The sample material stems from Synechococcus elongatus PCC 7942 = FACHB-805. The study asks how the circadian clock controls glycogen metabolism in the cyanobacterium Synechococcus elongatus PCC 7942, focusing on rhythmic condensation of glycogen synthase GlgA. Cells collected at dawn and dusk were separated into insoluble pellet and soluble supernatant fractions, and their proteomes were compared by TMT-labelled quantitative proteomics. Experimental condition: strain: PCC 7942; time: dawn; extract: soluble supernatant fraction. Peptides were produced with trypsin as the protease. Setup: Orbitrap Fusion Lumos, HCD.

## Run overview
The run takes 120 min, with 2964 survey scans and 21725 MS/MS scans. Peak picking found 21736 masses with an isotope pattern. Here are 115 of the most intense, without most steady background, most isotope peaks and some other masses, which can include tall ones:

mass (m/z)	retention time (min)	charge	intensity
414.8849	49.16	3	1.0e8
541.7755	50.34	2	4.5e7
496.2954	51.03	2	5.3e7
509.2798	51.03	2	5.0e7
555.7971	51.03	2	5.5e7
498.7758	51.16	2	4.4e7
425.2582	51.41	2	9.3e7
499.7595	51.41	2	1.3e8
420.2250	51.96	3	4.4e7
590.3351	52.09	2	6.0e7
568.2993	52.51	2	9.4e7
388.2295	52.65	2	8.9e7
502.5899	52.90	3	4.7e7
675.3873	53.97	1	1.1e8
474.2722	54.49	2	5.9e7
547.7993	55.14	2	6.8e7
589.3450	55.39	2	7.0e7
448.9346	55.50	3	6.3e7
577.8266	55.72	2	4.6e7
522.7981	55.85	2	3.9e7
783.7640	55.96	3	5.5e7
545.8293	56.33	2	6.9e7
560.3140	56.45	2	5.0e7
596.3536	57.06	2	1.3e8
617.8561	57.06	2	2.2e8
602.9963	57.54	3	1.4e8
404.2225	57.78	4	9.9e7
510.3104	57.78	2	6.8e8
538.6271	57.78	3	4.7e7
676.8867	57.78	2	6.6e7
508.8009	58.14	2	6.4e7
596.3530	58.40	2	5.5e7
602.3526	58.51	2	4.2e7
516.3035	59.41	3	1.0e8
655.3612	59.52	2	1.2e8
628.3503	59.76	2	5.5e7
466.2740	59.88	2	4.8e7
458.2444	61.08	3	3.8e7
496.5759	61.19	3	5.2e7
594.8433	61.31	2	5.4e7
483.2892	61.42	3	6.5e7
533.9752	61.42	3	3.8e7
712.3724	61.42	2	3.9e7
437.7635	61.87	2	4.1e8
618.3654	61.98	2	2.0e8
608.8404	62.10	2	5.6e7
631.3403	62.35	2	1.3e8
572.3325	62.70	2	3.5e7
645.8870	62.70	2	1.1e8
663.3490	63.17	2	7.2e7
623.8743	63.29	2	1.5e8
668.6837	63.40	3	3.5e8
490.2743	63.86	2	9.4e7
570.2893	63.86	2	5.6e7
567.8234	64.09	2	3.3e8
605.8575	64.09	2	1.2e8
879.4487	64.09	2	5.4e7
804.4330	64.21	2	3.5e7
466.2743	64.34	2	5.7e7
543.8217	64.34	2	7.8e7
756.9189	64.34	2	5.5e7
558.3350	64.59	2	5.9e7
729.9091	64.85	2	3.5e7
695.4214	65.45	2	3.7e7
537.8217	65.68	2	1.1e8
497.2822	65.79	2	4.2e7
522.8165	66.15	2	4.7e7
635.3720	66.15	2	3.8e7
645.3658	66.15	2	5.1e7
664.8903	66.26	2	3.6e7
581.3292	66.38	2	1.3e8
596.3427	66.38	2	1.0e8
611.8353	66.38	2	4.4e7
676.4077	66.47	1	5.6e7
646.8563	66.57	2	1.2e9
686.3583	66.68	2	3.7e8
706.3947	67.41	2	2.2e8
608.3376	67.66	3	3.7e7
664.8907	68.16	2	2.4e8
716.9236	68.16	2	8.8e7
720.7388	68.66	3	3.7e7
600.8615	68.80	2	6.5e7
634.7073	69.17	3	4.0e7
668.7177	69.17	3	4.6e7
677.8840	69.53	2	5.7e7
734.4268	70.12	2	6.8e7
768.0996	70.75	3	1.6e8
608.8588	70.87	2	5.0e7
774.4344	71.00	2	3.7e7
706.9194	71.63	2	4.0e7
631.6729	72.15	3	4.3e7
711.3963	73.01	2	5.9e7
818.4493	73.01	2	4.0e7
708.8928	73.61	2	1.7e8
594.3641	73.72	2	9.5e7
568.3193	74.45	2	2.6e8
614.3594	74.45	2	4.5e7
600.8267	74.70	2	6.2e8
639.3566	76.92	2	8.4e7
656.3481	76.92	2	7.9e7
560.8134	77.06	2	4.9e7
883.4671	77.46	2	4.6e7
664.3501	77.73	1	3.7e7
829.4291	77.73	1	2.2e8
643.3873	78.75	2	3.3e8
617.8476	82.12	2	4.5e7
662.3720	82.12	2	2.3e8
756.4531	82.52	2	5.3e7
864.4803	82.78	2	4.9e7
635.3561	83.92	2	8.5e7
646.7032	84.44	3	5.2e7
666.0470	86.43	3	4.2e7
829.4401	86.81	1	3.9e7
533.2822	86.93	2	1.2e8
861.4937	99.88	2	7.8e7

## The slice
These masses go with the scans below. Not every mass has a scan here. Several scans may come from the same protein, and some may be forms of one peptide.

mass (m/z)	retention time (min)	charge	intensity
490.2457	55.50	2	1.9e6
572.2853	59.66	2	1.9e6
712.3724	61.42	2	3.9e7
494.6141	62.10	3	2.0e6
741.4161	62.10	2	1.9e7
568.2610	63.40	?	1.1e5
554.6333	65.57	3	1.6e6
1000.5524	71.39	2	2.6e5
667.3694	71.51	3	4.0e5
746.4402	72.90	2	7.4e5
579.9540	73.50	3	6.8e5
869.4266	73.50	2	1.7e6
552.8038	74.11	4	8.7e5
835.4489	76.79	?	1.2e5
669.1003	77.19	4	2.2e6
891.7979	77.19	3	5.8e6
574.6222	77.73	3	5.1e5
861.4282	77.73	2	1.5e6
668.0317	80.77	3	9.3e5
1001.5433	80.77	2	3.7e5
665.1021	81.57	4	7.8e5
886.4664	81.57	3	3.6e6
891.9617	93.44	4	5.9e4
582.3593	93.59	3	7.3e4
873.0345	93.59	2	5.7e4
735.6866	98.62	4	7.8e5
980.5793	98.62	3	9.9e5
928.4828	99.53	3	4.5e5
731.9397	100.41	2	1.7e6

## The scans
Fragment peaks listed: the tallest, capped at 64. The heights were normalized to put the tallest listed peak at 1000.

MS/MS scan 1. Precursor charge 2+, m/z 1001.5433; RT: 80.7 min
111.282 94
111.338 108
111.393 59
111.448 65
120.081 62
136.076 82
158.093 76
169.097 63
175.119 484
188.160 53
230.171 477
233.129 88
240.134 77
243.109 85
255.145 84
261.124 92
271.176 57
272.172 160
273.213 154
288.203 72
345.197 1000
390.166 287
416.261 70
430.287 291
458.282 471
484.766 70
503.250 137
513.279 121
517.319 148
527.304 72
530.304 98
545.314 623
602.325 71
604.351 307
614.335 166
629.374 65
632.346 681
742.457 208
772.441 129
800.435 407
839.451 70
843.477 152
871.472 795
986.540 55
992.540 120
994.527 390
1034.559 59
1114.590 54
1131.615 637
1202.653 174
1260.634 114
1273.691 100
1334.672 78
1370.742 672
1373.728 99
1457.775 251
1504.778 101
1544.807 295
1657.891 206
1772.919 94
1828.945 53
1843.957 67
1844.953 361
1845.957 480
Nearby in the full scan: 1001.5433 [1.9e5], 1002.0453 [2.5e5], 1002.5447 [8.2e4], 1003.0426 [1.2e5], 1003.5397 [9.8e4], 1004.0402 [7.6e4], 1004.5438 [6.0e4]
Peak labels:
- 175.119: y1 +R
- 288.203: y2 +L
- 416.261: y3 +Q
- 530.304: y4 +N
- 629.374: y5 +V
- 742.457: y6 +L
- 1034.559: y8 +YE
- 1202.653: y10 +AP
- 1273.691: y11 +A
- 1370.742: y12 +P
- 1457.775: y13 +S
- 1544.807: y14 +S
- 1657.891: y15 +L
- 345.197: b1 +[TMT6plex]-D
- 458.282: b2 +L
- 545.314: b3 +S
- 632.346: b4 +S
- 800.435: b6 +PA
- 871.472: b7 +A
- 1260.634: b10 +PYE
- 1373.728: b11 +L
- 158.093: y1-NH3
- 271.176: y2-NH3
- 513.279: y4-NH3
- 1114.590: y9-NH3
- 527.304: b3-H2O
- 614.335: b4-H2O
- 430.287: a2
- 517.319: a3
- 604.351: a4
- 772.441: a6
- 843.477: a7
- 992.540: parent-H2O++
- 169.097: internal PA
- 233.129: internal PY-CO
- 240.134: internal PAA
- 243.109: internal NQ
- 261.124: internal PY
- 390.166: internal PYE
- 503.250: internal PYEL
- 602.325: internal PYELV
- 136.076: imm Y
- 230.171: cleaved tag
Sequences that fit:
1) [TMT6plex]-DLSSPAAPYELVNQLR (secure)

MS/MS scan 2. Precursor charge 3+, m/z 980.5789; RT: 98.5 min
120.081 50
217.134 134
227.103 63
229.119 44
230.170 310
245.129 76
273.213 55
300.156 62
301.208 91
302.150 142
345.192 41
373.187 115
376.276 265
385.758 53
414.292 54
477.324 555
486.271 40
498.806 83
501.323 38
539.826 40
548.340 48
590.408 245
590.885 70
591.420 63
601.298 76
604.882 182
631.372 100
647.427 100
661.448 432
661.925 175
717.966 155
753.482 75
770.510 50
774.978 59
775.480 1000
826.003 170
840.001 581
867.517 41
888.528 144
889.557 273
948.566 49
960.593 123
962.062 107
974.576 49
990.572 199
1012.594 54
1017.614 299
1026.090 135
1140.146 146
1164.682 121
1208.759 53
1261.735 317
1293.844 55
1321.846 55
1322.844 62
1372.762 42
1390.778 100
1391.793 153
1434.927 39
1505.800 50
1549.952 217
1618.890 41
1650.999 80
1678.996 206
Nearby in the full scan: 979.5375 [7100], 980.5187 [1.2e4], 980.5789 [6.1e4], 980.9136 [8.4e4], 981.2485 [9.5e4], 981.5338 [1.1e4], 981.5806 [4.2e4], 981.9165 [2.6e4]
Peak labels:
- 376.276: y1 +K[TMT6plex]
- 477.324: y2 +T
- 590.408: y3 +I
- 661.448: y4 +A
- 889.557: y6 +LD
- 960.593: y7 +A
- 1017.614: y8 +G
- 1164.682: y9 +F
- 1261.735: y10 +P
- 631.372: y10++
- 1390.778: y11 +E
- 1505.800: y12 +D
- 1618.890: y13 +L
- 301.208: b1 +[TMT6plex]-A
- 414.292: b2 +L
- 501.323: b3 +S
- 770.510: b5 +IR
- 385.758: b5++
- 498.806: b7++ +PE
- 548.340: b8++ +V
- 1208.759: b9 +L
- 604.882: b9++
- 1321.846: b10 +I
- 1434.927: b11 +L
- 717.966: b11++
- 1549.952: b12 +D
- 775.480: b12++
- 1678.996: b13 +E
- 840.001: b13++
- 888.528: b14++ +P
- 962.062: b15++ +F
- 990.572: b16++ +G
- 1026.090: b17++ +A
- 1140.146: b19++ +LD
- 1372.762: y11-H2O
- 753.482: b5-NH3
- 539.826: b8-NH3++
- 273.213: a1
- 1293.844: a10
- 1650.999: a13
- 974.576: parent-H2O+++
- 217.134: internal PF-CO
- 227.103: internal PE
- 229.119: internal EV
- 245.129: internal PF
- 300.156: internal ALD
- 302.150: internal PFG
- 373.187: internal PFGA
- 486.271: internal PFGAL
- 601.298: internal PFGALD
- 120.081: imm F
- 230.170: cleaved tag
- 591.420: y3 M+1
- 1322.844: b10 M+1
- 1391.793: y11 M+1
Sequences that fit:
1) [TMT6plex]-ALSIRPEVLILDEPFGALDAITK[TMT6plex] (secure)

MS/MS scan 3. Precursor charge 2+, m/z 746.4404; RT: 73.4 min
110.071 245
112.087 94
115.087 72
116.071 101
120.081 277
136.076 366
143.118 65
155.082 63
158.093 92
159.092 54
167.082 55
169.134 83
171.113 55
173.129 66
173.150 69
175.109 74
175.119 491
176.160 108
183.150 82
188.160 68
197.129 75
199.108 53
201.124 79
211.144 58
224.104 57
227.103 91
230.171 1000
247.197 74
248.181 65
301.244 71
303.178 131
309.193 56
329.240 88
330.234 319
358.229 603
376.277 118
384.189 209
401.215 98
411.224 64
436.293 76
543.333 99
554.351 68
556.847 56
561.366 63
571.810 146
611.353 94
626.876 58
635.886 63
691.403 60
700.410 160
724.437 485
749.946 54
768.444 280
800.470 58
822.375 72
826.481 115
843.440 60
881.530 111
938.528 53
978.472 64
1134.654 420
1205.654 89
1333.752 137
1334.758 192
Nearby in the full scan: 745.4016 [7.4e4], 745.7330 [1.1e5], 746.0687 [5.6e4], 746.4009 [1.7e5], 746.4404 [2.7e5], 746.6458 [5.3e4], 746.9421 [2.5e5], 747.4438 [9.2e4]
Peak labels:
- 175.119: y1 +R
- 401.215: y3 +PE
- 611.353: y5 +PL
- 724.437: y6 +L
- 938.528: y8 +VD
- 1134.654: y10 +PV
- 358.229: b1 +[TMT6plex]-Q
- 554.351: b3 +PV
- 768.444: b5 +VD
- 881.530: b6 +L
- 158.093: y1-NH3
- 384.189: y3-NH3
- 330.234: a1
- 411.224: internal PVVD
- 112.087: imm R-NH3
- 230.171: cleaved tag
Sequences that fit:
1) [TMT6plex]-QPVVDLPLPER (secure)

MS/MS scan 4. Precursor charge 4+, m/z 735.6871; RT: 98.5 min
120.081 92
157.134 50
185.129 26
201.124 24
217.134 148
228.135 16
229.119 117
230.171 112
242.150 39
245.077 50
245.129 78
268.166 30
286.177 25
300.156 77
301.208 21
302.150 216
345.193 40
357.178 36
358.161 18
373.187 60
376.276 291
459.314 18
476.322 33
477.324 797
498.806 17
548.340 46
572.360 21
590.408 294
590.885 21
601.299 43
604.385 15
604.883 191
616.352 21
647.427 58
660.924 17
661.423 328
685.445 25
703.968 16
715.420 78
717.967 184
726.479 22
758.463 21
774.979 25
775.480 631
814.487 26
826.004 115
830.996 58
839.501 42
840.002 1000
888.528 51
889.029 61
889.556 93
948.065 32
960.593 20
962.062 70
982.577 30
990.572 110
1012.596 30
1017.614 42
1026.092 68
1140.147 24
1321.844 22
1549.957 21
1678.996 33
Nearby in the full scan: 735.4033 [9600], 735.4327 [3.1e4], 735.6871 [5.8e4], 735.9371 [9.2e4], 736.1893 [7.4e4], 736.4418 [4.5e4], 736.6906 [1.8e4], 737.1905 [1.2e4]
The same neutral mass as scan 2, at another charge and at about the same time. The peaks in common include scan 2's b17++, b19++, y1, y2, y3, y6, y7 and y8.
Peak labels:
- 376.276: y1 +K[TMT6plex]
- 477.324: y2 +T
- 590.408: y3 +I
- 889.556: y6 +LDA
- 960.593: y7 +A
- 1017.614: y8 +G
- 301.208: b1 +[TMT6plex]-A
- 498.806: b7++
- 548.340: b8++ +V
- 604.883: b9++ +L
- 1321.844: b10 +I
- 717.967: b11++ +L
- 1549.957: b12 +D
- 775.480: b12++
- 1678.996: b13 +E
- 840.002: b13++
- 888.528: b14++ +P
- 962.062: b15++ +F
- 990.572: b16++ +G
- 1026.092: b17++ +A
- 1140.147: b19++ +LD
- 459.314: y2-H2O
- 758.463: y5-H2O
- 830.996: b13-H2O++
- 157.134: internal AL-CO
- 185.129: internal AL
- 201.124: internal LS
- 217.134: internal PF-CO
- 229.119: internal EV
- 242.150: internal GAL
- 245.077: internal DE
- 245.129: internal PF
- 268.166: internal AIT-H2O
- 286.177: internal AIT
- 300.156: internal ALD
- 302.150: internal PFG
- 357.178: internal GALD
- 358.161: internal LDE
- 373.187: internal PFGA
- 601.299: internal PFGALD
- 120.081: imm F
- 230.171: cleaved tag
- 889.029: b14++ M+1
Sequences that fit:
1) [TMT6plex]-ALSIRPEVLILDEPFGALDAITK[TMT6plex] (secure)

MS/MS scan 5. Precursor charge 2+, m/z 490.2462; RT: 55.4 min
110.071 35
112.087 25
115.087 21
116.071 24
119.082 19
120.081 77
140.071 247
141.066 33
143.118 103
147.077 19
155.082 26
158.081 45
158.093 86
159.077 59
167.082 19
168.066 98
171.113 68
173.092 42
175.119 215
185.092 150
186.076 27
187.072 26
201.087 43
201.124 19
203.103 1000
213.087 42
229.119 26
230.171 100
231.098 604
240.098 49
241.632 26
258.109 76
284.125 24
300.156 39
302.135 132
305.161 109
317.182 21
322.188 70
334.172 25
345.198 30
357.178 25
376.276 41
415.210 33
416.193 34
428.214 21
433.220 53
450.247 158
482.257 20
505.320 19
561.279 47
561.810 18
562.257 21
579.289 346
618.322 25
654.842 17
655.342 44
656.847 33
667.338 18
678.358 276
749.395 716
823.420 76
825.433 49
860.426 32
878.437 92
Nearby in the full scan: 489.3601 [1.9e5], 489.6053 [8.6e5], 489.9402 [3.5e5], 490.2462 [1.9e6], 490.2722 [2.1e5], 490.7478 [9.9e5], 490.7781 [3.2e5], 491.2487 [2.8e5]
Peak labels: no ion series assigned
Sequences that fit: none found

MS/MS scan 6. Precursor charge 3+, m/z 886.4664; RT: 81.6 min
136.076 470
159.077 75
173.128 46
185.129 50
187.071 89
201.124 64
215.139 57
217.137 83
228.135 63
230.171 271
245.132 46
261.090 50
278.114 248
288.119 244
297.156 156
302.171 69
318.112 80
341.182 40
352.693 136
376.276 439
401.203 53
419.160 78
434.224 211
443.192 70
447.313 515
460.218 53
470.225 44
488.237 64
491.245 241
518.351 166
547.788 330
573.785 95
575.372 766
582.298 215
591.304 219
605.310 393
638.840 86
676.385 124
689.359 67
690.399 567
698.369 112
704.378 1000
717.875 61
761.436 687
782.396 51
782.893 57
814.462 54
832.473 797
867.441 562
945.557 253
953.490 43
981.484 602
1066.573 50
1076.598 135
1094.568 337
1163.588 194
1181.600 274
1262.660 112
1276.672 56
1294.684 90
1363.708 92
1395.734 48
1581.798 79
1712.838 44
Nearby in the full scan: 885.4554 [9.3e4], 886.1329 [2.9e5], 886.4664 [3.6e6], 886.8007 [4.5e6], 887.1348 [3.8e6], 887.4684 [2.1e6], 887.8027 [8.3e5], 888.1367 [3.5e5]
Peak labels:
- 376.276: y1 +K[TMT6plex]
- 447.313: y2 +A
- 518.351: y3 +A
- 575.372: y4 +G
- 690.399: y5 +D
- 761.436: y6 +A
- 832.473: y7 +A
- 945.557: y8 +I
- 1076.598: y9 +M
- 1262.660: y11 +GE
- 1363.708: y12 +T
- 605.310: b4
- 704.378: b5 +V
- 867.441: b6 +Y
- 981.484: b7 +N
- 1094.568: b8 +L
- 1181.600: b9 +S
- 1294.684: b10 +L
- 1395.734: b11 +T
- 1581.798: b13 +GE
- 1712.838: b14 +M
- 814.462: y7-H2O
- 1163.588: b9-H2O
- 1276.672: b10-H2O
- 676.385: a5
- 953.490: a7
- 1066.573: a8
- 159.077: internal TG
- 173.128: internal LS-CO
- 185.129: internal IA
- 187.071: internal GE
- 201.124: internal LS
- 215.139: internal LT
- 217.137: internal MI-CO
- 228.135: internal NL
- 245.132: internal MI
- 261.090: internal EM
- 278.114: internal YN
- 288.119: internal TGE
- 302.171: internal SLT
- 318.112: internal GEM
- 401.203: internal LTGE
- 419.160: internal TGEM
- 136.076: imm Y
- 230.171: cleaved tag
Sequences that fit:
1) [TMT6plex]-SSSNVYNLSLTGEMIAADGAAK[TMT6plex] (secure)

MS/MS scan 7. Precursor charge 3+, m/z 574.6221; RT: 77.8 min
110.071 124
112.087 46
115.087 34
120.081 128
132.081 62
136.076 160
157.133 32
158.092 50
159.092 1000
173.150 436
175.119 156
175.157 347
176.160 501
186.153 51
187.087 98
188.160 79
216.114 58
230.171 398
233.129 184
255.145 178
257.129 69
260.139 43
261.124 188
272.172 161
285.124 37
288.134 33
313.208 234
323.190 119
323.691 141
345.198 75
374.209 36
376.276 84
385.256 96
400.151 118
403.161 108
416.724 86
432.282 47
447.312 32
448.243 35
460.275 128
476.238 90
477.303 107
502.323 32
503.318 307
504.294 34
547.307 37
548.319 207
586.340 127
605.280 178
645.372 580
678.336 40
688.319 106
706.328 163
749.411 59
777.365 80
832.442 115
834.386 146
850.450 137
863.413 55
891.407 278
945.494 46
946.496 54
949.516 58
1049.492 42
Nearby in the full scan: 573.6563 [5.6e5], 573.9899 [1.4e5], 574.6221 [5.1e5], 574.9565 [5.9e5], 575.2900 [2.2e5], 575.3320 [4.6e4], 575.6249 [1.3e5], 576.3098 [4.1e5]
Peak labels:
- 175.119: y1 +R
- 272.172: y2 +P
- 385.256: y3 +I
- 548.319: y4 +Y
- 645.372: y5 +P
- 323.190: y5++
- 945.494: y8 +GGW
- 345.198: b1 +[TMT6plex]-D
- 476.238: b2 +M
- 605.280: b3 +E
- 706.328: b4 +T
- 777.365: b5 +A
- 834.386: b6 +G
- 891.407: b7 +G
- 158.092: y1-NH3
- 255.145: y2-NH3
- 688.319: b4-H2O
- 448.243: a2
- 678.336: a4
- 863.413: a7
- 233.129: internal PY-CO
- 261.124: internal PY
- 374.209: internal PYI
- 112.087: imm R-NH3
- 136.076: imm Y
- 159.092: imm W
- 230.171: cleaved tag
- 946.496: y8 M+1
Sequences that fit:
1) [TMT6plex]-DMETAGGWPYIPR (secure)

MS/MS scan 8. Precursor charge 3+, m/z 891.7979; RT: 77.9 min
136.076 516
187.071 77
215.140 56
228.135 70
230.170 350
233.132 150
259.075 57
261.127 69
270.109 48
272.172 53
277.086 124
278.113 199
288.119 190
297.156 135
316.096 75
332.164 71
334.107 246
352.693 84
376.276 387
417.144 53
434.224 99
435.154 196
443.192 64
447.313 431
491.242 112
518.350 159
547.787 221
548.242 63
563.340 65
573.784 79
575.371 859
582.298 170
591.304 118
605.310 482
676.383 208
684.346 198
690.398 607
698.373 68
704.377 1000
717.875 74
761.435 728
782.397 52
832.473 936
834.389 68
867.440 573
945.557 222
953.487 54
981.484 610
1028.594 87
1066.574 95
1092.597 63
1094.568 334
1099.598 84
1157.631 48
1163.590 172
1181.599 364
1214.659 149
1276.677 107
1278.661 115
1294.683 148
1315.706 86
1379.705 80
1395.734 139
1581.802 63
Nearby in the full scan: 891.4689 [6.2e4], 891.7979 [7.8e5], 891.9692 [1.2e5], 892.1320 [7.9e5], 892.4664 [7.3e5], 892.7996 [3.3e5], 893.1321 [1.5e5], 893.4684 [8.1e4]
Compared with scan 6, this peptide measures about 15.99 Da heavier. The peaks in common include that scan's y1, y2, y3, y4, y5, y6, y7 and y8. Shifted by that mass: scan 6's y9 to 1092.597, y11 to 1278.661, y12 to 1379.705.
Peak labels:
- 376.276: y1 +K[TMT6plex]
- 447.313: y2 +A
- 518.350: y3 +A
- 575.371: y4 +G
- 690.398: y5 +D
- 761.435: y6 +A
- 832.473: y7 +A
- 945.557: y8 +I
- 1092.597: y9 +M[Oxidation]
- 1278.661: y11 +GE
- 1379.705: y12 +T
- 605.310: b4
- 704.377: b5 +V
- 867.440: b6 +Y
- 981.484: b7 +N
- 1094.568: b8 +L
- 1181.599: b9 +S
- 1294.683: b10 +L
- 1395.734: b11 +T
- 1581.802: b13 +GE
- 1028.594: y9-CH4SO
- 1157.631: y10-CH4SO
- 1214.659: y11-CH4SO
- 1315.706: y12-CH4SO
- 1163.590: b9-H2O
- 1276.677: b10-H2O
- 676.383: a5
- 953.487: a7
- 1066.574: a8
- 187.071: internal GE
- 215.140: internal LT
- 228.135: internal NL
- 233.132: internal M[Oxidation]I-CO
- 259.075: internal EM[Oxidation]-H2O
- 261.127: internal M[Oxidation]I
- 270.109: internal TGE-H2O
- 277.086: internal EM[Oxidation]
- 278.113: internal YN
- 288.119: internal TGE
- 316.096: internal GEM[Oxidation]-H2O
- 332.164: internal M[Oxidation]IA
- 334.107: internal GEM[Oxidation]
- 435.154: internal TGEM[Oxidation]
- 136.076: imm Y
- 230.170: cleaved tag
Sequences that fit:
1) [TMT6plex]-SSSNVYNLSLTGEM[Oxidation]IAADGAAK[TMT6plex] (secure)

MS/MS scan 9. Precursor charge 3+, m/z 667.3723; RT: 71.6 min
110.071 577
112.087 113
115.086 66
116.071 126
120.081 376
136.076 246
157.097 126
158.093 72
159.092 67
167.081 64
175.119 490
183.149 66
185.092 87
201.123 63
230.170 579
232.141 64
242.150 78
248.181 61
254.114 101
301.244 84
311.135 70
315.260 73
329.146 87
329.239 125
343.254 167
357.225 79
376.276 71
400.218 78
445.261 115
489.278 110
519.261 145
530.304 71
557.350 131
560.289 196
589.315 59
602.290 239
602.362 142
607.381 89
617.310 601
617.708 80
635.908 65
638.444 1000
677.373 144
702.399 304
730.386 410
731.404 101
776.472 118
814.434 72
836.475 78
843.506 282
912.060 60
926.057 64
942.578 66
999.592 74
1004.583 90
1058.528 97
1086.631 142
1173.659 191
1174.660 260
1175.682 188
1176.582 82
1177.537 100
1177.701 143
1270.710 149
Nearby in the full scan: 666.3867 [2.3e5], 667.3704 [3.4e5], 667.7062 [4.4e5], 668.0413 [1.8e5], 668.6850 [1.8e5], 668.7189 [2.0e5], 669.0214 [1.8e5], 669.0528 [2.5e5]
Peak labels:
- 175.119: y1 +R
- 489.278: y4 +NSI
- 602.362: y5 +I
- 843.506: y7 +IQ
- 942.578: y8 +V
- 999.592: y9 +G
- 1086.631: y10 +S
- 1173.659: y11 +S
- 445.261: b3 +[TMT6plex]-SGA
- 560.289: b4 +N[Deamidated]
- 617.310: b5 +G
- 1058.528: b10
- 158.093: y1-NH3
- 357.225: y3-H2O
- 589.315: a5
- 329.146: internal PSSG
- 112.087: imm R-NH3
- 230.170: cleaved tag
- 1174.660: y11 M+1
- 1175.682: y11 M+2
Sequences that fit:
1) [TMT6plex]-SGAN[Deamidated]GIPSSGVIQINSIR (secure)

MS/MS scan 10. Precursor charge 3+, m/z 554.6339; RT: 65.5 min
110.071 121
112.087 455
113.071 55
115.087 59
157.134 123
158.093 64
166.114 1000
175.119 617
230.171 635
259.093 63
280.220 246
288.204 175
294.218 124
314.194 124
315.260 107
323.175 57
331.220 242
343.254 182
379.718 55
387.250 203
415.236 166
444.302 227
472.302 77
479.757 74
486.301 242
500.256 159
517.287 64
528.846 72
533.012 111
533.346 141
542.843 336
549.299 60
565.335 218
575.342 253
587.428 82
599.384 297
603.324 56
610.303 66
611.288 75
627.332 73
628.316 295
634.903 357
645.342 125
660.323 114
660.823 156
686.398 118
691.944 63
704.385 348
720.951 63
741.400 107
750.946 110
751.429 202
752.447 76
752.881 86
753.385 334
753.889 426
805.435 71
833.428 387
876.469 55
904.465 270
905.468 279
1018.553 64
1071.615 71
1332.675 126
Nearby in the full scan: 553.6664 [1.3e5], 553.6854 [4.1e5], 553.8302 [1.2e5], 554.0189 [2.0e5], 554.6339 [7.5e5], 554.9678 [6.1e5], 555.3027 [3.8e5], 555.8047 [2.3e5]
Peak labels:
- 175.119: y1 +R
- 331.220: y2 +R
- 166.114: y2++
- 517.287: y4 +AD
- 645.342: y5 +Q
- 323.175: y5++
- 379.718: y6++ +I
- 415.236: y7++ +A
- 479.757: y8++ +E
- 660.323: y11++ +TME
- 343.254: b1 +[TMT6plex]-I
- 444.302: b2 +T
- 575.342: b3 +M
- 704.385: b4 +E
- 833.428: b5 +E
- 904.465: b6 +A
- 158.093: y1-NH3
- 314.194: y2-NH3
- 500.256: y4-NH3
- 627.332: y5-H2O
- 628.316: y5-NH3
- 741.400: y6-NH3
- 315.260: a1
- 805.435: a5
- 876.469: a6
- 259.093: internal EE
- 112.087: imm R-NH3
- 230.171: cleaved tag
- 660.823: y11++ M+1
- 905.468: b6 M+1
Sequences that fit:
1) [TMT6plex]-ITMEEAIQADRR (secure)

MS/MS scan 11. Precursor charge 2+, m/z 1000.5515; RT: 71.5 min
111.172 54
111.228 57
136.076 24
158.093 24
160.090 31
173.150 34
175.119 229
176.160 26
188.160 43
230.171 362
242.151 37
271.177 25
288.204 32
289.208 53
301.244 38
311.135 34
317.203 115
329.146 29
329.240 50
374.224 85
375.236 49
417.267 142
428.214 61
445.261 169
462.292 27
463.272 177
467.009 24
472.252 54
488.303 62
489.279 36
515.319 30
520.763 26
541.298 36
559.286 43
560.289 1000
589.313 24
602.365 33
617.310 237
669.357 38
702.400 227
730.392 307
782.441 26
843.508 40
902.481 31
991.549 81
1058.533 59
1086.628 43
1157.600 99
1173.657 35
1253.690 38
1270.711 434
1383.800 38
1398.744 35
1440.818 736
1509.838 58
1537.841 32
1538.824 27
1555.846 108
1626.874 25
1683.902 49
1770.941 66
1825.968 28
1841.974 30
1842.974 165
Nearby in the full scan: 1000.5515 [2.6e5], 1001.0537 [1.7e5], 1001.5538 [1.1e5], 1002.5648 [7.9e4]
The same neutral mass as scan 9, at another charge and at about the same time. Shared peaks include scan 9's b5, b10, y1, y4, y5, y7, y10 and y11.
Peak labels:
- 175.119: y1 +R
- 288.204: y2 +I
- 375.236: y3 +S
- 489.279: y4 +N
- 602.365: y5 +I
- 843.508: y7 +IQ
- 1086.628: y10 +SGV
- 1173.657: y11 +S
- 1383.800: y13 +IP
- 1440.818: y14 +G
- 1555.846: y15 +N[Deamidated]
- 1626.874: y16 +A
- 1683.902: y17 +G
- 317.203: b1 +[TMT6plex]-S
- 374.224: b2 +G
- 445.261: b3 +A
- 560.289: b4 +N[Deamidated]
- 617.310: b5 +G
- 730.392: b6 +I
- 1058.533: b10
- 1157.600: b11 +V
- 1398.744: b13 +IQ
- 158.093: y1-NH3
- 271.177: y2-NH3
- 472.252: y4-NH3
- 1537.841: y15-H2O
- 1538.824: y15-NH3
- 289.208: a1
- 417.267: a3
- 589.313: a5
- 702.400: a6
- 991.549: parent-H2O++
- 242.151: internal IQ
- 329.146: internal PSSG
- 428.214: internal PSSGV
- 541.298: internal PSSGVI
- 230.171: cleaved tag
Sequences that fit:
1) [TMT6plex]-SGAN[Deamidated]GIPSSGVIQINSIR (secure)

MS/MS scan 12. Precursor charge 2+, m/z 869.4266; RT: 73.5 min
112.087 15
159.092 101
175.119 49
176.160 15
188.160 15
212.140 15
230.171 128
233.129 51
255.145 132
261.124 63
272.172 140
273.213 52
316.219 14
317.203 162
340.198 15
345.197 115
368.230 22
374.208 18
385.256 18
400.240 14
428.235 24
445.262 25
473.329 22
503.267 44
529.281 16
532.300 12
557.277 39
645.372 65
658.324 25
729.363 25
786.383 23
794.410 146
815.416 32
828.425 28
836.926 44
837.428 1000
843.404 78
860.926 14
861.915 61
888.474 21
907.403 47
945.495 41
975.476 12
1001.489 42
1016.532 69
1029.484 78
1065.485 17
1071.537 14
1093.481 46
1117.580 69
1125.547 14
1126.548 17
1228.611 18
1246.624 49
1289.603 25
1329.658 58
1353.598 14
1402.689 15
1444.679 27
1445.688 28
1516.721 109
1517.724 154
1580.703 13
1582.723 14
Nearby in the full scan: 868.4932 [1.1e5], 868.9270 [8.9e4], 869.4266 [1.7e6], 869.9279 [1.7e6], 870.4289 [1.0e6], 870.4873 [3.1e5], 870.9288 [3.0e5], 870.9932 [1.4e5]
Against scan 7, the neutral mass is about 15.99 Da heavier. The peaks in common include scan 7's b1, y1, y2, y3, y5 and y8. Shifted by that mass: scan 7's b7 to 907.403.
Peak labels:
- 175.119: y1 +R
- 272.172: y2 +P
- 385.256: y3 +I
- 645.372: y5 +PY
- 888.474: y7 +GW
- 945.495: y8 +G
- 1016.532: y9 +A
- 1117.580: y10 +T
- 1246.624: y11 +E
- 345.197: b1 +[TMT6plex]-D
- 907.403: b7
- 1093.481: b8 +W
- 1353.598: b10 +PY
- 255.145: y2-NH3
- 368.230: y3-NH3
- 1228.611: y11-H2O
- 1329.658: y12-CH4SO
- 428.235: b2-CH4SO
- 557.277: b3-CH4SO
- 658.324: b4-CH4SO
- 729.363: b5-CH4SO
- 786.383: b6-CH4SO
- 843.404: b7-CH4SO
- 1029.484: b8-CH4SO
- 1126.548: b9-CH4SO
- 1289.603: b10-CH4SO
- 1402.689: b11-CH4SO
- 317.203: a1
- 1065.485: a8
- 837.428: parent-CH4SO++
- 374.208: internal PYI
- 112.087: imm R-NH3
- 159.092: imm W
- 230.171: cleaved tag
Sequences that fit:
1) [TMT6plex]-DM[Oxidation]ETAGGWPYIPR (secure)

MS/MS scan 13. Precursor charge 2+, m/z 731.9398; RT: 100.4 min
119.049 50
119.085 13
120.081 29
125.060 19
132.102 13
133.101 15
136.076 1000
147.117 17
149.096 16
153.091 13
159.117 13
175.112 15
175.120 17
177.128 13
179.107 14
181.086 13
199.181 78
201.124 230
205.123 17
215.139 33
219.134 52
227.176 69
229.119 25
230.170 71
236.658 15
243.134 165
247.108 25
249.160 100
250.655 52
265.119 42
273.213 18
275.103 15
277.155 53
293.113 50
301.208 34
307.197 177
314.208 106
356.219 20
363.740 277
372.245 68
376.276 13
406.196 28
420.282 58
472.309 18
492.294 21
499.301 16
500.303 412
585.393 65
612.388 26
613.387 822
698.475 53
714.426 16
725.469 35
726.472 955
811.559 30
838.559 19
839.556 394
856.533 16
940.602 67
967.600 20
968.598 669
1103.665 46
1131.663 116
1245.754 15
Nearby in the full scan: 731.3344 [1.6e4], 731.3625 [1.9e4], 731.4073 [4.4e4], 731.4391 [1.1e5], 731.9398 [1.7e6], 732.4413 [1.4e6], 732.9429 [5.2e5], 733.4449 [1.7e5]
Peak labels:
- 219.134: y2 +LS
- 301.208: b1 +[TMT6plex]-A
- 372.245: b2 +A
- 500.303: b3 +Q
- 613.387: b4 +L
- 726.472: b5 +L
- 839.556: b6 +L
- 968.598: b7 +E
- 1131.663: b8 +Y
- 201.124: y2-H2O
- 314.208: y3-H2O
- 273.213: a1
- 472.309: a3
- 585.393: a4
- 698.475: a5
- 811.559: a6
- 940.602: a7
- 1103.665: a8
- 199.181: internal LL-CO
- 215.139: internal LE-CO
- 227.176: internal LL
- 243.134: internal LE
- 249.160: internal YL-CO
- 265.119: internal EY-CO
- 275.103: internal EY-H2O
- 277.155: internal YL
- 293.113: internal EY
- 356.219: internal LLE
- 406.196: internal LEY
- 136.076: imm Y
- 230.170: cleaved tag
Sequences that fit:
1) [TMT6plex]-AAQLLLEYLLS (secure)

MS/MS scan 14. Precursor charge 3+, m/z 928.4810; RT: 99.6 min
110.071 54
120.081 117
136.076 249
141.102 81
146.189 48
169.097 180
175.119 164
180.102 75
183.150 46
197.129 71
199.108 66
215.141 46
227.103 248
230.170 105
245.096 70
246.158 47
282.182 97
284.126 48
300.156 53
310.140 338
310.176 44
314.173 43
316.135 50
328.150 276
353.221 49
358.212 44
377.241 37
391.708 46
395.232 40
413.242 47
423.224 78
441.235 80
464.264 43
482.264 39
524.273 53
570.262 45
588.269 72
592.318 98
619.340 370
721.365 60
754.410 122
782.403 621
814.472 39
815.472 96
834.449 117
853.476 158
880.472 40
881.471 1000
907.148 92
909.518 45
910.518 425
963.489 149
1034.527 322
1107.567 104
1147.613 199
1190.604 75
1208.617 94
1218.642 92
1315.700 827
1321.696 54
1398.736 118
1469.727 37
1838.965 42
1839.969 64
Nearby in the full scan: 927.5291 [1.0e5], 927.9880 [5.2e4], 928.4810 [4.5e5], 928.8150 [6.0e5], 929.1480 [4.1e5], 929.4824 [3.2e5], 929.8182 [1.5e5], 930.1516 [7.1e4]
Peak labels:
- 175.119: y1 +R
- 246.158: y2 +A
- 464.264: y4 +AF
- 592.318: y5 +Q
- 721.365: y6 +E
- 834.449: y7 +L
- 963.489: y8 +E
- 1034.527: y9 +A
- 1147.613: y10 +L
- 1218.642: y11 +A
- 1315.700: y12 +P
- 377.241: b1 +[TMT6plex]-F
- 619.340: b4 +GGQ
- 782.403: b5 +Y
- 881.471: b6 +V
- 1107.567: b8 +PE
- 1208.617: b9 +T
- 1321.696: b10 +L
- 1398.736: y13-CH4SO
- 1838.965: y17-CH4SO
- 1190.604: b9-H2O
- 754.410: a5
- 853.476: a6
- 907.148: parent-CH4SO+++
- 141.102: internal PA-CO
- 169.097: internal PA
- 197.129: internal VP
- 199.108: internal PE-CO
- 215.141: internal TL
- 227.103: internal PE
- 245.096: internal M[Oxidation]P
- 282.182: internal PAL
- 310.140: internal PET-H2O
- 314.173: internal LAE
- 316.135: internal M[Oxidation]PA
- 328.150: internal PET
- 353.221: internal PALA
- 441.235: internal PETL
- 482.264: internal PALAE
- 588.269: internal PETLM[Oxidation]
- 120.081: imm F
- 136.076: imm Y
- 230.170: cleaved tag
- 1839.969: y17-CH4SO M+1
Sequences that fit:
1) [TMT6plex]-FGGQYVPETLM[Oxidation]PALAELEQAFAR (secure)

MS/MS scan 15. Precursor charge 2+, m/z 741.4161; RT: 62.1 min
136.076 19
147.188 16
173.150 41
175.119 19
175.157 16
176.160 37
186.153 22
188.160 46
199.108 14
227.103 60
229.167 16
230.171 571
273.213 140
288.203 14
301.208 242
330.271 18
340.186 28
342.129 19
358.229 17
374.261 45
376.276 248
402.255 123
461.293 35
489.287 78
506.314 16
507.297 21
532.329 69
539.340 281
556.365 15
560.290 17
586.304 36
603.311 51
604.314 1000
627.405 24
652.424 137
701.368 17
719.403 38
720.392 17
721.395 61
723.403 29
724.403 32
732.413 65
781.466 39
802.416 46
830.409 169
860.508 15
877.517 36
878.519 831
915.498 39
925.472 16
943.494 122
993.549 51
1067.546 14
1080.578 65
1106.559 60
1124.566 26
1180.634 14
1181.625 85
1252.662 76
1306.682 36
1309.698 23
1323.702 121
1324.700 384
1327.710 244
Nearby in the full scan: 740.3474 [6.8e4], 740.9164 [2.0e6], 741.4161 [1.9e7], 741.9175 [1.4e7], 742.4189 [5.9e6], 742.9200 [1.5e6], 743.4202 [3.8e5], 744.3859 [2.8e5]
Peak labels:
- 376.276: y1 +K[TMT6plex]
- 539.340: y2 +Y
- 652.424: y3 +I
- 781.466: y4 +E
- 878.519: y5 +P
- 993.549: y6 +D
- 1080.578: y7 +S
- 1181.625: y8 +T
- 301.208: b1 +[TMT6plex]-A
- 402.255: b2 +T
- 489.287: b3 +S
- 604.314: b4 +D
- 701.368: b5 +P
- 830.409: b6 +E
- 943.494: b7 +I
- 1106.559: b8 +Y
- 860.508: y5-H2O
- 586.304: b4-H2O
- 273.213: a1
- 374.261: a2
- 461.293: a3
- 802.416: a6
- 915.498: a7
- 732.413: parent-H2O++
- 199.108: internal PE-CO
- 227.103: internal PE
- 340.186: internal PEI
- 342.129: internal DPE
- 136.076: imm Y
- 230.171: cleaved tag
Sequences that fit:
1) [TMT6plex]-ATSDPEIYK[TMT6plex] (secure)
Probable second peptide in the scan: [TMT6plex]-AIAAAPENPELR (2+), giving y1 175.119, y2 288.203, b4 556.365, b5 627.405, y8 925.472, y10 1067.546, y11 1180.634

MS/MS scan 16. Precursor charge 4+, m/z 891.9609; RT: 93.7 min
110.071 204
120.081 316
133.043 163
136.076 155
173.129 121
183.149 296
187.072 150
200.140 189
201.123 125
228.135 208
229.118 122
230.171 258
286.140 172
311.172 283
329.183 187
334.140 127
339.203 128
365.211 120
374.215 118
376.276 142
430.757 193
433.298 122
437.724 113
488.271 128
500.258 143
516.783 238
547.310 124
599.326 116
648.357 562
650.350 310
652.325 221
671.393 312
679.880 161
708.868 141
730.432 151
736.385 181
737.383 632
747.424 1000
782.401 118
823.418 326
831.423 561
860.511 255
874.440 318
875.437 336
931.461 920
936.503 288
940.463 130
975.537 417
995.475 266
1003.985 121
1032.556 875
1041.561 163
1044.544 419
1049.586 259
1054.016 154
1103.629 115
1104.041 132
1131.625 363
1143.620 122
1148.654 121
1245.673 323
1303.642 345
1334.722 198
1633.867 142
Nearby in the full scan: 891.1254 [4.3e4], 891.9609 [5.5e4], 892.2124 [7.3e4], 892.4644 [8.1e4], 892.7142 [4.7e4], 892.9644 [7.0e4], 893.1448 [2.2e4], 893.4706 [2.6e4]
Peak labels:
- 376.276: y1 +K[TMT6plex]
- 433.298: y2 +G
- 650.350: y4 +GC[Carbamidomethyl]
- 737.383: y5 +S
- 874.440: y6 +H
- 437.724: y6++
- 931.461: y7 +G
- 1044.544: y8 +I
- 1143.620: y9 +V
- 1303.642: y10 +C[Carbamidomethyl]
- 652.325: y10++
- 708.868: y11++ +I
- 782.401: y12++ +F
- 875.437: y14++ +GE
- 1003.985: y16++ +QE
- 1104.041: y18++ +TV
- 547.310: b3 +[TMT6plex]-GPY
- 648.357: b4 +T
- 747.424: b5 +V
- 860.511: b6 +L
- 975.537: b7 +D
- 1032.556: b8 +G
- 1131.625: b9 +V
- 1245.673: b10 +N
- 995.475: y16-NH3++
- 1103.629: a9
- 173.129: internal TV-CO
- 187.072: internal EG
- 200.140: internal NL-CO
- 201.123: internal TV
- 228.135: internal NL
- 229.118: internal LD
- 286.140: internal LDG
- 311.172: internal NLT-H2O
- 329.183: internal NLT
- 334.140: internal GEF
- 110.071: imm H
- 120.081: imm F
- 133.043: imm C(cam)
- 136.076: imm Y
- 230.171: cleaved tag
Sequences that fit:
1) [TMT6plex]-GPYTVLDGVNLTVQEGEFIC[Carbamidomethyl]VIGHSGC[Carbamidomethyl]GK[TMT6plex] (secure)

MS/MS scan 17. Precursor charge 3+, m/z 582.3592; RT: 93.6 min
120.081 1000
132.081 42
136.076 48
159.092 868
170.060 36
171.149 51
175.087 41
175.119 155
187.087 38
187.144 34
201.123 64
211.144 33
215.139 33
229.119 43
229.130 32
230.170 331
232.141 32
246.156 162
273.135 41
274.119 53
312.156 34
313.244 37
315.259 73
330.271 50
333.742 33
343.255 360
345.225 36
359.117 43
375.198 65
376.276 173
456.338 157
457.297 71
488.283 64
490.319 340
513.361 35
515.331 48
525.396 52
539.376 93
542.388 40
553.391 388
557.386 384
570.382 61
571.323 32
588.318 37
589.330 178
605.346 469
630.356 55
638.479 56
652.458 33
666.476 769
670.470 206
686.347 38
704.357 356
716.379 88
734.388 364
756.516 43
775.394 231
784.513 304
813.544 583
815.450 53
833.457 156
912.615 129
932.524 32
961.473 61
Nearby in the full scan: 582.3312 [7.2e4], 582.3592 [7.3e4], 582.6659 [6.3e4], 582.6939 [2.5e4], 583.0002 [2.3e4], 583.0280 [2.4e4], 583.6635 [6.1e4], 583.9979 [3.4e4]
Peak labels:
- 376.276: y1 +K[TMT6plex]
- 490.319: y2 +N
- 605.346: y3 +N[Deamidated]
- 734.388: y4 +E
- 833.457: y5 +V
- 932.524: y6 +V
- 343.255: b1 +[TMT6plex]-L
- 553.391: b3 +PI
- 666.476: b4 +L
- 813.544: b5 +F
- 912.615: b6 +V
- 588.318: y3-NH3
- 716.379: y4-H2O
- 815.450: y5-H2O
- 315.259: a1
- 525.396: a3
- 638.479: a4
- 201.123: internal VE-CO
- 211.144: internal PI
- 229.119: internal VE
- 359.117: internal EN[Deamidated]N
- 120.081: imm F
- 230.170: cleaved tag
Sequences that fit:
1) [TMT6plex]-LPILFVVEN[Deamidated]NK[TMT6plex] (secure)

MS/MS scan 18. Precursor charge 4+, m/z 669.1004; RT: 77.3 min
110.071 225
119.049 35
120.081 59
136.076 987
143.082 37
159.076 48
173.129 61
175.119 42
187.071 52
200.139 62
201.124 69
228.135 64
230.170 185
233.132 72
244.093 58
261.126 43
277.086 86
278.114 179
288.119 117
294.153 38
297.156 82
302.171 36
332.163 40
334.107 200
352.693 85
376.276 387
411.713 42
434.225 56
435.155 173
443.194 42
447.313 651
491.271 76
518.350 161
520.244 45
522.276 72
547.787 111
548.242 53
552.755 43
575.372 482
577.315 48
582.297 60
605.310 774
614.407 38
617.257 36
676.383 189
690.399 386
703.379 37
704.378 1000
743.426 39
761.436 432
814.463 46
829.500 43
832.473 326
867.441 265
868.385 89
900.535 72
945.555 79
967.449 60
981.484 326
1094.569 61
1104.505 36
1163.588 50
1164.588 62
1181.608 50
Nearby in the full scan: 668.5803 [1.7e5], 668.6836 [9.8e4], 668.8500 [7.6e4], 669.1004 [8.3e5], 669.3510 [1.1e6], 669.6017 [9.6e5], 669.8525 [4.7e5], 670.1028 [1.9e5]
Same neutral mass as scan 8, in a different charge state. Recurring here: scan 8's y1, y2, y3, y4, y5, y6, y7 and y8.
Peak labels:
- 376.276: y1 +K[TMT6plex]
- 447.313: y2 +A
- 518.350: y3 +A
- 575.372: y4 +G
- 690.399: y5 +D
- 761.436: y6 +A
- 832.473: y7 +A
- 945.555: y8 +I
- 491.271: b3 +[TMT6plex]-SSS
- 605.310: b4 +N
- 704.378: b5 +V
- 867.441: b6 +Y
- 981.484: b7 +N
- 1094.569: b8 +L
- 1181.608: b9 +S
- 743.426: y6-H2O
- 814.463: y7-H2O
- 1163.588: b9-H2O
- 577.315: a4
- 676.383: a5
- 143.082: internal AA
- 159.076: internal TG
- 173.129: internal LS-CO
- 187.071: internal GE
- 200.139: internal NL-CO
- 201.124: internal LS
- 228.135: internal NL
- 233.132: internal M[Oxidation]I-CO
- 244.093: internal ADG
- 261.126: internal M[Oxidation]I
- 277.086: internal EM[Oxidation]
- 278.114: internal YN
- 288.119: internal TGE
- 302.171: internal SLT
- 332.163: internal M[Oxidation]IA
- 334.107: internal GEM[Oxidation]
- 435.155: internal TGEM[Oxidation]
- 136.076: imm Y
- 230.170: cleaved tag
- 1164.588: b9-H2O M+1
Sequences that fit:
1) [TMT6plex]-SSSNVYNLSLTGEM[Oxidation]IAADGAAK[TMT6plex] (secure)

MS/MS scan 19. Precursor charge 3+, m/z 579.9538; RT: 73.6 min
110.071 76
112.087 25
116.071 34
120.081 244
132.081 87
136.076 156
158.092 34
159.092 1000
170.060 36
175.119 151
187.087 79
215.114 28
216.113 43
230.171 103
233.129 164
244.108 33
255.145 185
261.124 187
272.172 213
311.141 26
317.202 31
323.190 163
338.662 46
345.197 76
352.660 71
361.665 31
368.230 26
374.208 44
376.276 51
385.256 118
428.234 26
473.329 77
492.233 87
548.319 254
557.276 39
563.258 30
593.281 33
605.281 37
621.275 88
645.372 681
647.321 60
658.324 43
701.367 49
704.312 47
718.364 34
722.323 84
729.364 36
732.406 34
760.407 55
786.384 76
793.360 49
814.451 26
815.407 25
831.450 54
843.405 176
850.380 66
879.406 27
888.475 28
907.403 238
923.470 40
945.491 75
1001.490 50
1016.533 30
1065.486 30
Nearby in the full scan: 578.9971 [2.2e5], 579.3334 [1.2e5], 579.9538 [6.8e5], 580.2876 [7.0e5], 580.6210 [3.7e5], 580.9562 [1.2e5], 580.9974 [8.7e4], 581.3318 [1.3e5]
Same neutral mass as scan 12, at another charge and at about the same time. Shared peaks include scan 12's b7, y1, y2, y3, y5, y7, y8 and y9.
Peak labels:
- 175.119: y1 +R
- 272.172: y2 +P
- 385.256: y3 +I
- 548.319: y4 +Y
- 645.372: y5 +P
- 323.190: y5++
- 831.450: y6 +W
- 888.475: y7 +G
- 945.491: y8 +G
- 1016.533: y9 +A
- 345.197: b1 +[TMT6plex]-D
- 492.233: b2 +M[Oxidation]
- 621.275: b3 +E
- 722.323: b4 +T
- 793.360: b5 +A
- 850.380: b6 +G
- 907.403: b7 +G
- 158.092: y1-NH3
- 255.145: y2-NH3
- 368.230: y3-NH3
- 428.234: b2-CH4SO
- 557.276: b3-CH4SO
- 658.324: b4-CH4SO
- 704.312: b4-H2O
- 729.364: b5-CH4SO
- 786.384: b6-CH4SO
- 843.405: b7-CH4SO
- 317.202: a1
- 593.281: a3
- 879.406: a7
- 216.113: internal GW-CO
- 233.129: internal PY-CO
- 244.108: internal GW
- 261.124: internal PY
- 374.208: internal PYI
- 112.087: imm R-NH3
- 136.076: imm Y
- 159.092: imm W
- 230.171: cleaved tag
Sequences that fit:
1) [TMT6plex]-DM[Oxidation]ETAGGWPYIPR (secure)

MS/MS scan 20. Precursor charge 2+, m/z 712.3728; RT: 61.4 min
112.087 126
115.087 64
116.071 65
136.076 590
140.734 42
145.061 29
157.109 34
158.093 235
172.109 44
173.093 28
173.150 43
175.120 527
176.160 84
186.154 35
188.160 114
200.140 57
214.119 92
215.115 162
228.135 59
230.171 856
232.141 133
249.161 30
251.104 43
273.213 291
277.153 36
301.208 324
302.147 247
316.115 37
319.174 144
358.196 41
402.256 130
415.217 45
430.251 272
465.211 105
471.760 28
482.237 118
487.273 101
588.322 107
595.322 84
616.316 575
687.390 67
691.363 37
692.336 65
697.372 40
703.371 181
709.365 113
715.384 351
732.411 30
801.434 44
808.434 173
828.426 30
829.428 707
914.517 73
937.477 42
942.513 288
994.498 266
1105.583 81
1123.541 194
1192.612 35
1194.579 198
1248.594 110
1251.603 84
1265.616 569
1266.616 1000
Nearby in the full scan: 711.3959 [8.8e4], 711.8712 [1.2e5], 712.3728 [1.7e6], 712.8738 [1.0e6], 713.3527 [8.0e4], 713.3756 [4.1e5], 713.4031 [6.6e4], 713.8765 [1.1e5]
Peak labels:
- 175.120: y1 +R
- 232.141: y2 +G
- 319.174: y3 +S
- 482.237: y4 +Y
- 595.322: y5 +L
- 709.365: y6 +N
- 808.434: y7 +V
- 937.477: y8 +E
- 994.498: y9 +G
- 1123.541: y10 +E
- 301.208: b1 +[TMT6plex]-A
- 430.251: b2 +E
- 487.273: b3 +G
- 616.316: b4 +E
- 715.384: b5 +V
- 829.428: b6 +N
- 942.513: b7 +L
- 1105.583: b8 +Y
- 1192.612: b9 +S
- 157.109: y1-H2O
- 158.093: y1-NH3
- 215.115: y2-NH3
- 302.147: y3-NH3
- 465.211: y4-NH3
- 692.336: y6-NH3
- 697.372: b5-H2O
- 273.213: a1
- 402.256: a2
- 588.322: a4
- 687.390: a5
- 801.434: a6
- 914.517: a7
- 703.371: parent-H2O++
- 145.061: internal SG
- 200.140: internal NL-CO
- 214.119: internal VN
- 228.135: internal NL
- 249.161: internal LY-CO
- 251.104: internal YS
- 277.153: internal LY
- 316.115: internal EGE
- 112.087: imm R-NH3
- 136.076: imm Y
- 230.171: cleaved tag
Sequences that fit:
1) [TMT6plex]-AEGEVNLYSGR (secure)

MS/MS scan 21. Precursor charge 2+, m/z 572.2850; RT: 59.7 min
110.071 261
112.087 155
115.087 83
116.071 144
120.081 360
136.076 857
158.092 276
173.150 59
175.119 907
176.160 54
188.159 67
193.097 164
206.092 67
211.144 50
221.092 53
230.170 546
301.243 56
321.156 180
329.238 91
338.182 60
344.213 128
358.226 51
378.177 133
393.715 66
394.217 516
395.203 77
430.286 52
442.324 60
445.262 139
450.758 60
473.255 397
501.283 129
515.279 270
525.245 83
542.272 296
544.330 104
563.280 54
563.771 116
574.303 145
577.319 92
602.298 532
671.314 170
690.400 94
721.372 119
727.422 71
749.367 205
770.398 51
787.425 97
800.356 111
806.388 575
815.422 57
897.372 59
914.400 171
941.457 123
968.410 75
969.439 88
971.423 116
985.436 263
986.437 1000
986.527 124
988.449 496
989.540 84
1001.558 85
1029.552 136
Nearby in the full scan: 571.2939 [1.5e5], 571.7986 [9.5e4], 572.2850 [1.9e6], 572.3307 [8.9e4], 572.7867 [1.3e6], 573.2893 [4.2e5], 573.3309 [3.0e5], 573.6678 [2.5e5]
Peak labels:
- 175.119: y1 +R
- 338.182: y2 +Y
- 395.203: y3 +G
- 542.272: y4 +F
- 671.314: y5 +E
- 800.356: y6 +E
- 344.213: b1 +[TMT6plex]-N
- 473.255: b2 +E
- 602.298: b3 +E
- 749.367: b4 +F
- 806.388: b5 +G
- 158.092: y1-NH3
- 321.156: y2-NH3
- 378.177: y3-NH3
- 525.245: y4-NH3
- 445.262: a2
- 574.303: a3
- 721.372: a4
- 563.280: parent-H2O++
- 563.771: parent-NH3++
- 193.097: internal GY-CO
- 221.092: internal GY
- 112.087: imm R-NH3
- 120.081: imm F
- 136.076: imm Y
- 230.170: cleaved tag
Sequences that fit:
1) [TMT6plex]-NEEFGYR (secure)

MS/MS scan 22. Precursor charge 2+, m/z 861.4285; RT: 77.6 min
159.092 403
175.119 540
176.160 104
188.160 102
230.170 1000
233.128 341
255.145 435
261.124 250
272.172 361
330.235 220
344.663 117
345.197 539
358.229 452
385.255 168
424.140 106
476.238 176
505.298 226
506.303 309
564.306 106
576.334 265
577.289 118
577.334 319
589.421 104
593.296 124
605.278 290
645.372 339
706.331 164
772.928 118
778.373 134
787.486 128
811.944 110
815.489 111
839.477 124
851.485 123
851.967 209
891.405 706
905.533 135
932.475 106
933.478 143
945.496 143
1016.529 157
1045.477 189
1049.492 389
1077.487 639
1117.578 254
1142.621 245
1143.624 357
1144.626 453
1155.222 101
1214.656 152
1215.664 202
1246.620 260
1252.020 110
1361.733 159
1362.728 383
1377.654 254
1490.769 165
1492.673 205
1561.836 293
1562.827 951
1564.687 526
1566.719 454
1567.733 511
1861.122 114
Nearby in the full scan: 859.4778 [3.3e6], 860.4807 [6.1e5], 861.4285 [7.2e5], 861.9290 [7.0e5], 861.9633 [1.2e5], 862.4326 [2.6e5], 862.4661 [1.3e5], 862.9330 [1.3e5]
Same neutral mass as scan 7, at another charge and at about the same time. The peaks in common include scan 7's b3, b4, b7, y1, y2, y3, y5 and y8.
Peak labels:
- 175.119: y1 +R
- 272.172: y2 +P
- 385.255: y3 +I
- 645.372: y5 +PY
- 945.496: y8 +GGW
- 1016.529: y9 +A
- 1117.578: y10 +T
- 1246.620: y11 +E
- 1377.654: y12 +M
- 345.197: b1 +[TMT6plex]-D
- 476.238: b2 +M
- 605.278: b3 +E
- 706.331: b4 +T
- 891.405: b7 +AGG
- 1077.487: b8 +W
- 255.145: y2-NH3
- 577.289: a3
- 1049.492: a8
- 159.092: imm W
- 230.170: cleaved tag
Sequences that fit:
1) [TMT6plex]-DMETAGGWPYIPR (secure)

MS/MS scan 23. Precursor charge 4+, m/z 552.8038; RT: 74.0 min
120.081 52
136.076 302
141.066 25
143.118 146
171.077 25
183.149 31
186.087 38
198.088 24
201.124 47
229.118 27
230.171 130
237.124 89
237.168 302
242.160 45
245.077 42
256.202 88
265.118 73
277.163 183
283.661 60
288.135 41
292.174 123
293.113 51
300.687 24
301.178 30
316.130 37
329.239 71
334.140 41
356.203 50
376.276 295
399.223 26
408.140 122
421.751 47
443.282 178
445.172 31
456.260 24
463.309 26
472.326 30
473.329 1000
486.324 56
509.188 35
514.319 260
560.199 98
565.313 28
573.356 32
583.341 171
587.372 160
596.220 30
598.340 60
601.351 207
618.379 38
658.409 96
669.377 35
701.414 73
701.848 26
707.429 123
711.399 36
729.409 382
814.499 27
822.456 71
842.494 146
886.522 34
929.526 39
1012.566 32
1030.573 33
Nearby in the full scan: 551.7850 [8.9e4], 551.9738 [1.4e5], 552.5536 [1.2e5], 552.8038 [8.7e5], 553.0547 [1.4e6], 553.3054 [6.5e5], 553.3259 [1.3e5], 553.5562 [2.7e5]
Peak labels:
- 376.276: y1 +K[TMT6plex]
- 473.329: y2 +P
- 237.168: y2++
- 587.372: y3 +N
- 658.409: y4 +A
- 886.522: y6 +DL
- 329.239: b1 +[TMT6plex]-V
- 443.282: b2 +N
- 514.319: b3 +A
- 601.351: b4 +S
- 729.409: b5 +Q
- 842.494: b6 +L
- 929.526: b7 +S
- 1030.573: b8 +T
- 583.341: b4-H2O
- 711.399: b5-H2O
- 1012.566: b8-H2O
- 486.324: a3
- 573.356: a4
- 701.414: a5
- 814.499: a6
- 186.087: internal NA
- 201.124: internal LS
- 229.118: internal DL
- 237.124: internal TY-CO
- 245.077: internal ED
- 265.118: internal TY
- 293.113: internal YE
- 408.140: internal YED
- 509.188: internal TYED
- 136.076: imm Y
- 230.171: cleaved tag
Sequences that fit:
1) [TMT6plex]-VNASQLSTYEDLANPK[TMT6plex] (secure)

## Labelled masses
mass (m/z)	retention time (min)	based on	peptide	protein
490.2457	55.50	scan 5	unknown	-
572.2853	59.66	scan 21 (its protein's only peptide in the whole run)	[TMT6plex]-NEEFGYR	site-specific DNA-methyltransferase (adenine-specific) (Q31PC9) (rests on one peptide)
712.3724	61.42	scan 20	[TMT6plex]-AEGEVNLYSGR	idiA
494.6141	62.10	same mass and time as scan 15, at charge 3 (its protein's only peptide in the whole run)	[TMT6plex]-ATSDPEIYK[TMT6plex]	pdhA (rests on one peptide)
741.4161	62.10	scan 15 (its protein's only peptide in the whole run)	[TMT6plex]-ATSDPEIYK[TMT6plex]	pdhA (rests on one peptide)
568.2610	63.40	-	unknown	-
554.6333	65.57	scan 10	[TMT6plex]-ITMEEAIQADRR	thf1
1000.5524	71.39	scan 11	[TMT6plex]-SGAN[Deamidated]GIPSSGVIQINSIR	Probable transcriptional regulator ycf27 (Q31N86)
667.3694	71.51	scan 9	[TMT6plex]-SGAN[Deamidated]GIPSSGVIQINSIR	Probable transcriptional regulator ycf27 (Q31N86)
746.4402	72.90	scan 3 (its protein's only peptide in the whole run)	[TMT6plex]-QPVVDLPLPER	Branched-chain amino-acid ABC transport system periplasmic binding protein (Q935X0) (rests on one peptide)
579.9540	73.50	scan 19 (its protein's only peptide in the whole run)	[TMT6plex]-DM[Oxidation]ETAGGWPYIPR	Uncharacterized protein (Q31RJ4) (rests on one peptide)
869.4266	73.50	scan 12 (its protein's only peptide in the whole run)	[TMT6plex]-DM[Oxidation]ETAGGWPYIPR	Uncharacterized protein (Q31RJ4) (rests on one peptide)
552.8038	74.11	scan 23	[TMT6plex]-VNASQLSTYEDLANPK[TMT6plex]	idiA
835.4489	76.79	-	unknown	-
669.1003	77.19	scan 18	[TMT6plex]-SSSNVYNLSLTGEM[Oxidation]IAADGAAK[TMT6plex]	idiA
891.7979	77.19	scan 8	[TMT6plex]-SSSNVYNLSLTGEM[Oxidation]IAADGAAK[TMT6plex]	idiA
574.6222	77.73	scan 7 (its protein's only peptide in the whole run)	[TMT6plex]-DMETAGGWPYIPR	Uncharacterized protein (Q31RJ4) (rests on one peptide)
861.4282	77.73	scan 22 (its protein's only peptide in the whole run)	[TMT6plex]-DMETAGGWPYIPR	Uncharacterized protein (Q31RJ4) (rests on one peptide)
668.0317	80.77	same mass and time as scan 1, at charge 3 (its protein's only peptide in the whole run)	[TMT6plex]-DLSSPAAPYELVNQLR	murA (rests on one peptide)
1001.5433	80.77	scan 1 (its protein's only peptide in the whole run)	[TMT6plex]-DLSSPAAPYELVNQLR	murA (rests on one peptide)
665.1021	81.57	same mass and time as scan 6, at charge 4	[TMT6plex]-SSSNVYNLSLTGEMIAADGAAK[TMT6plex]	idiA
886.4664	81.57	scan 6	[TMT6plex]-SSSNVYNLSLTGEMIAADGAAK[TMT6plex]	idiA
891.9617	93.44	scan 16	[TMT6plex]-GPYTVLDGVNLTVQEGEFIC[Carbamidomethyl]VIGHSGC[Carbamidomethyl]GK[TMT6plex]	cmpD
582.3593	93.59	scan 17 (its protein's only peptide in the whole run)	[TMT6plex]-LPILFVVEN[Deamidated]NK[TMT6plex]	pdhA (rests on one peptide)
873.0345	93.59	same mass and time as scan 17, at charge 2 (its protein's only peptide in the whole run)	[TMT6plex]-LPILFVVEN[Deamidated]NK[TMT6plex]	pdhA (rests on one peptide)
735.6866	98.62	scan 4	[TMT6plex]-ALSIRPEVLILDEPFGALDAITK[TMT6plex]	cmpD (or a close relative)
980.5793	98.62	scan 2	[TMT6plex]-ALSIRPEVLILDEPFGALDAITK[TMT6plex]	cmpD (or a close relative)
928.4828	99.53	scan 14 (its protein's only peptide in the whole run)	[TMT6plex]-FGGQYVPETLM[Oxidation]PALAELEQAFAR	trpB (rests on one peptide)
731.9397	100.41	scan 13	[TMT6plex]-AAQLLLEYLLS	idiA

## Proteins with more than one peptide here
- Scans 2, 4 and 16: 2 peptides of Bicarbonate transport ATP-binding protein CmpD (cmpD, Q55108). These scans cover residues 35-63 and 167-189 of its 278 residues. 1 of the peptides could also come from a close relative.
- Scans 6, 8, 13, 18, 20 and 23: 4 peptides of Iron deficiency-induced protein A (idiA, Q31L64). These scans cover residues 37-47, 153-168, 177-198 and 288-298 of its 357 residues.
- Scans 15 and 17: 2 peptides of Pyruvate dehydrogenase E1 component subunit alpha (pdhA, Q31LU5). These scans cover residues 186-196 and 206-214 of its 342 residues.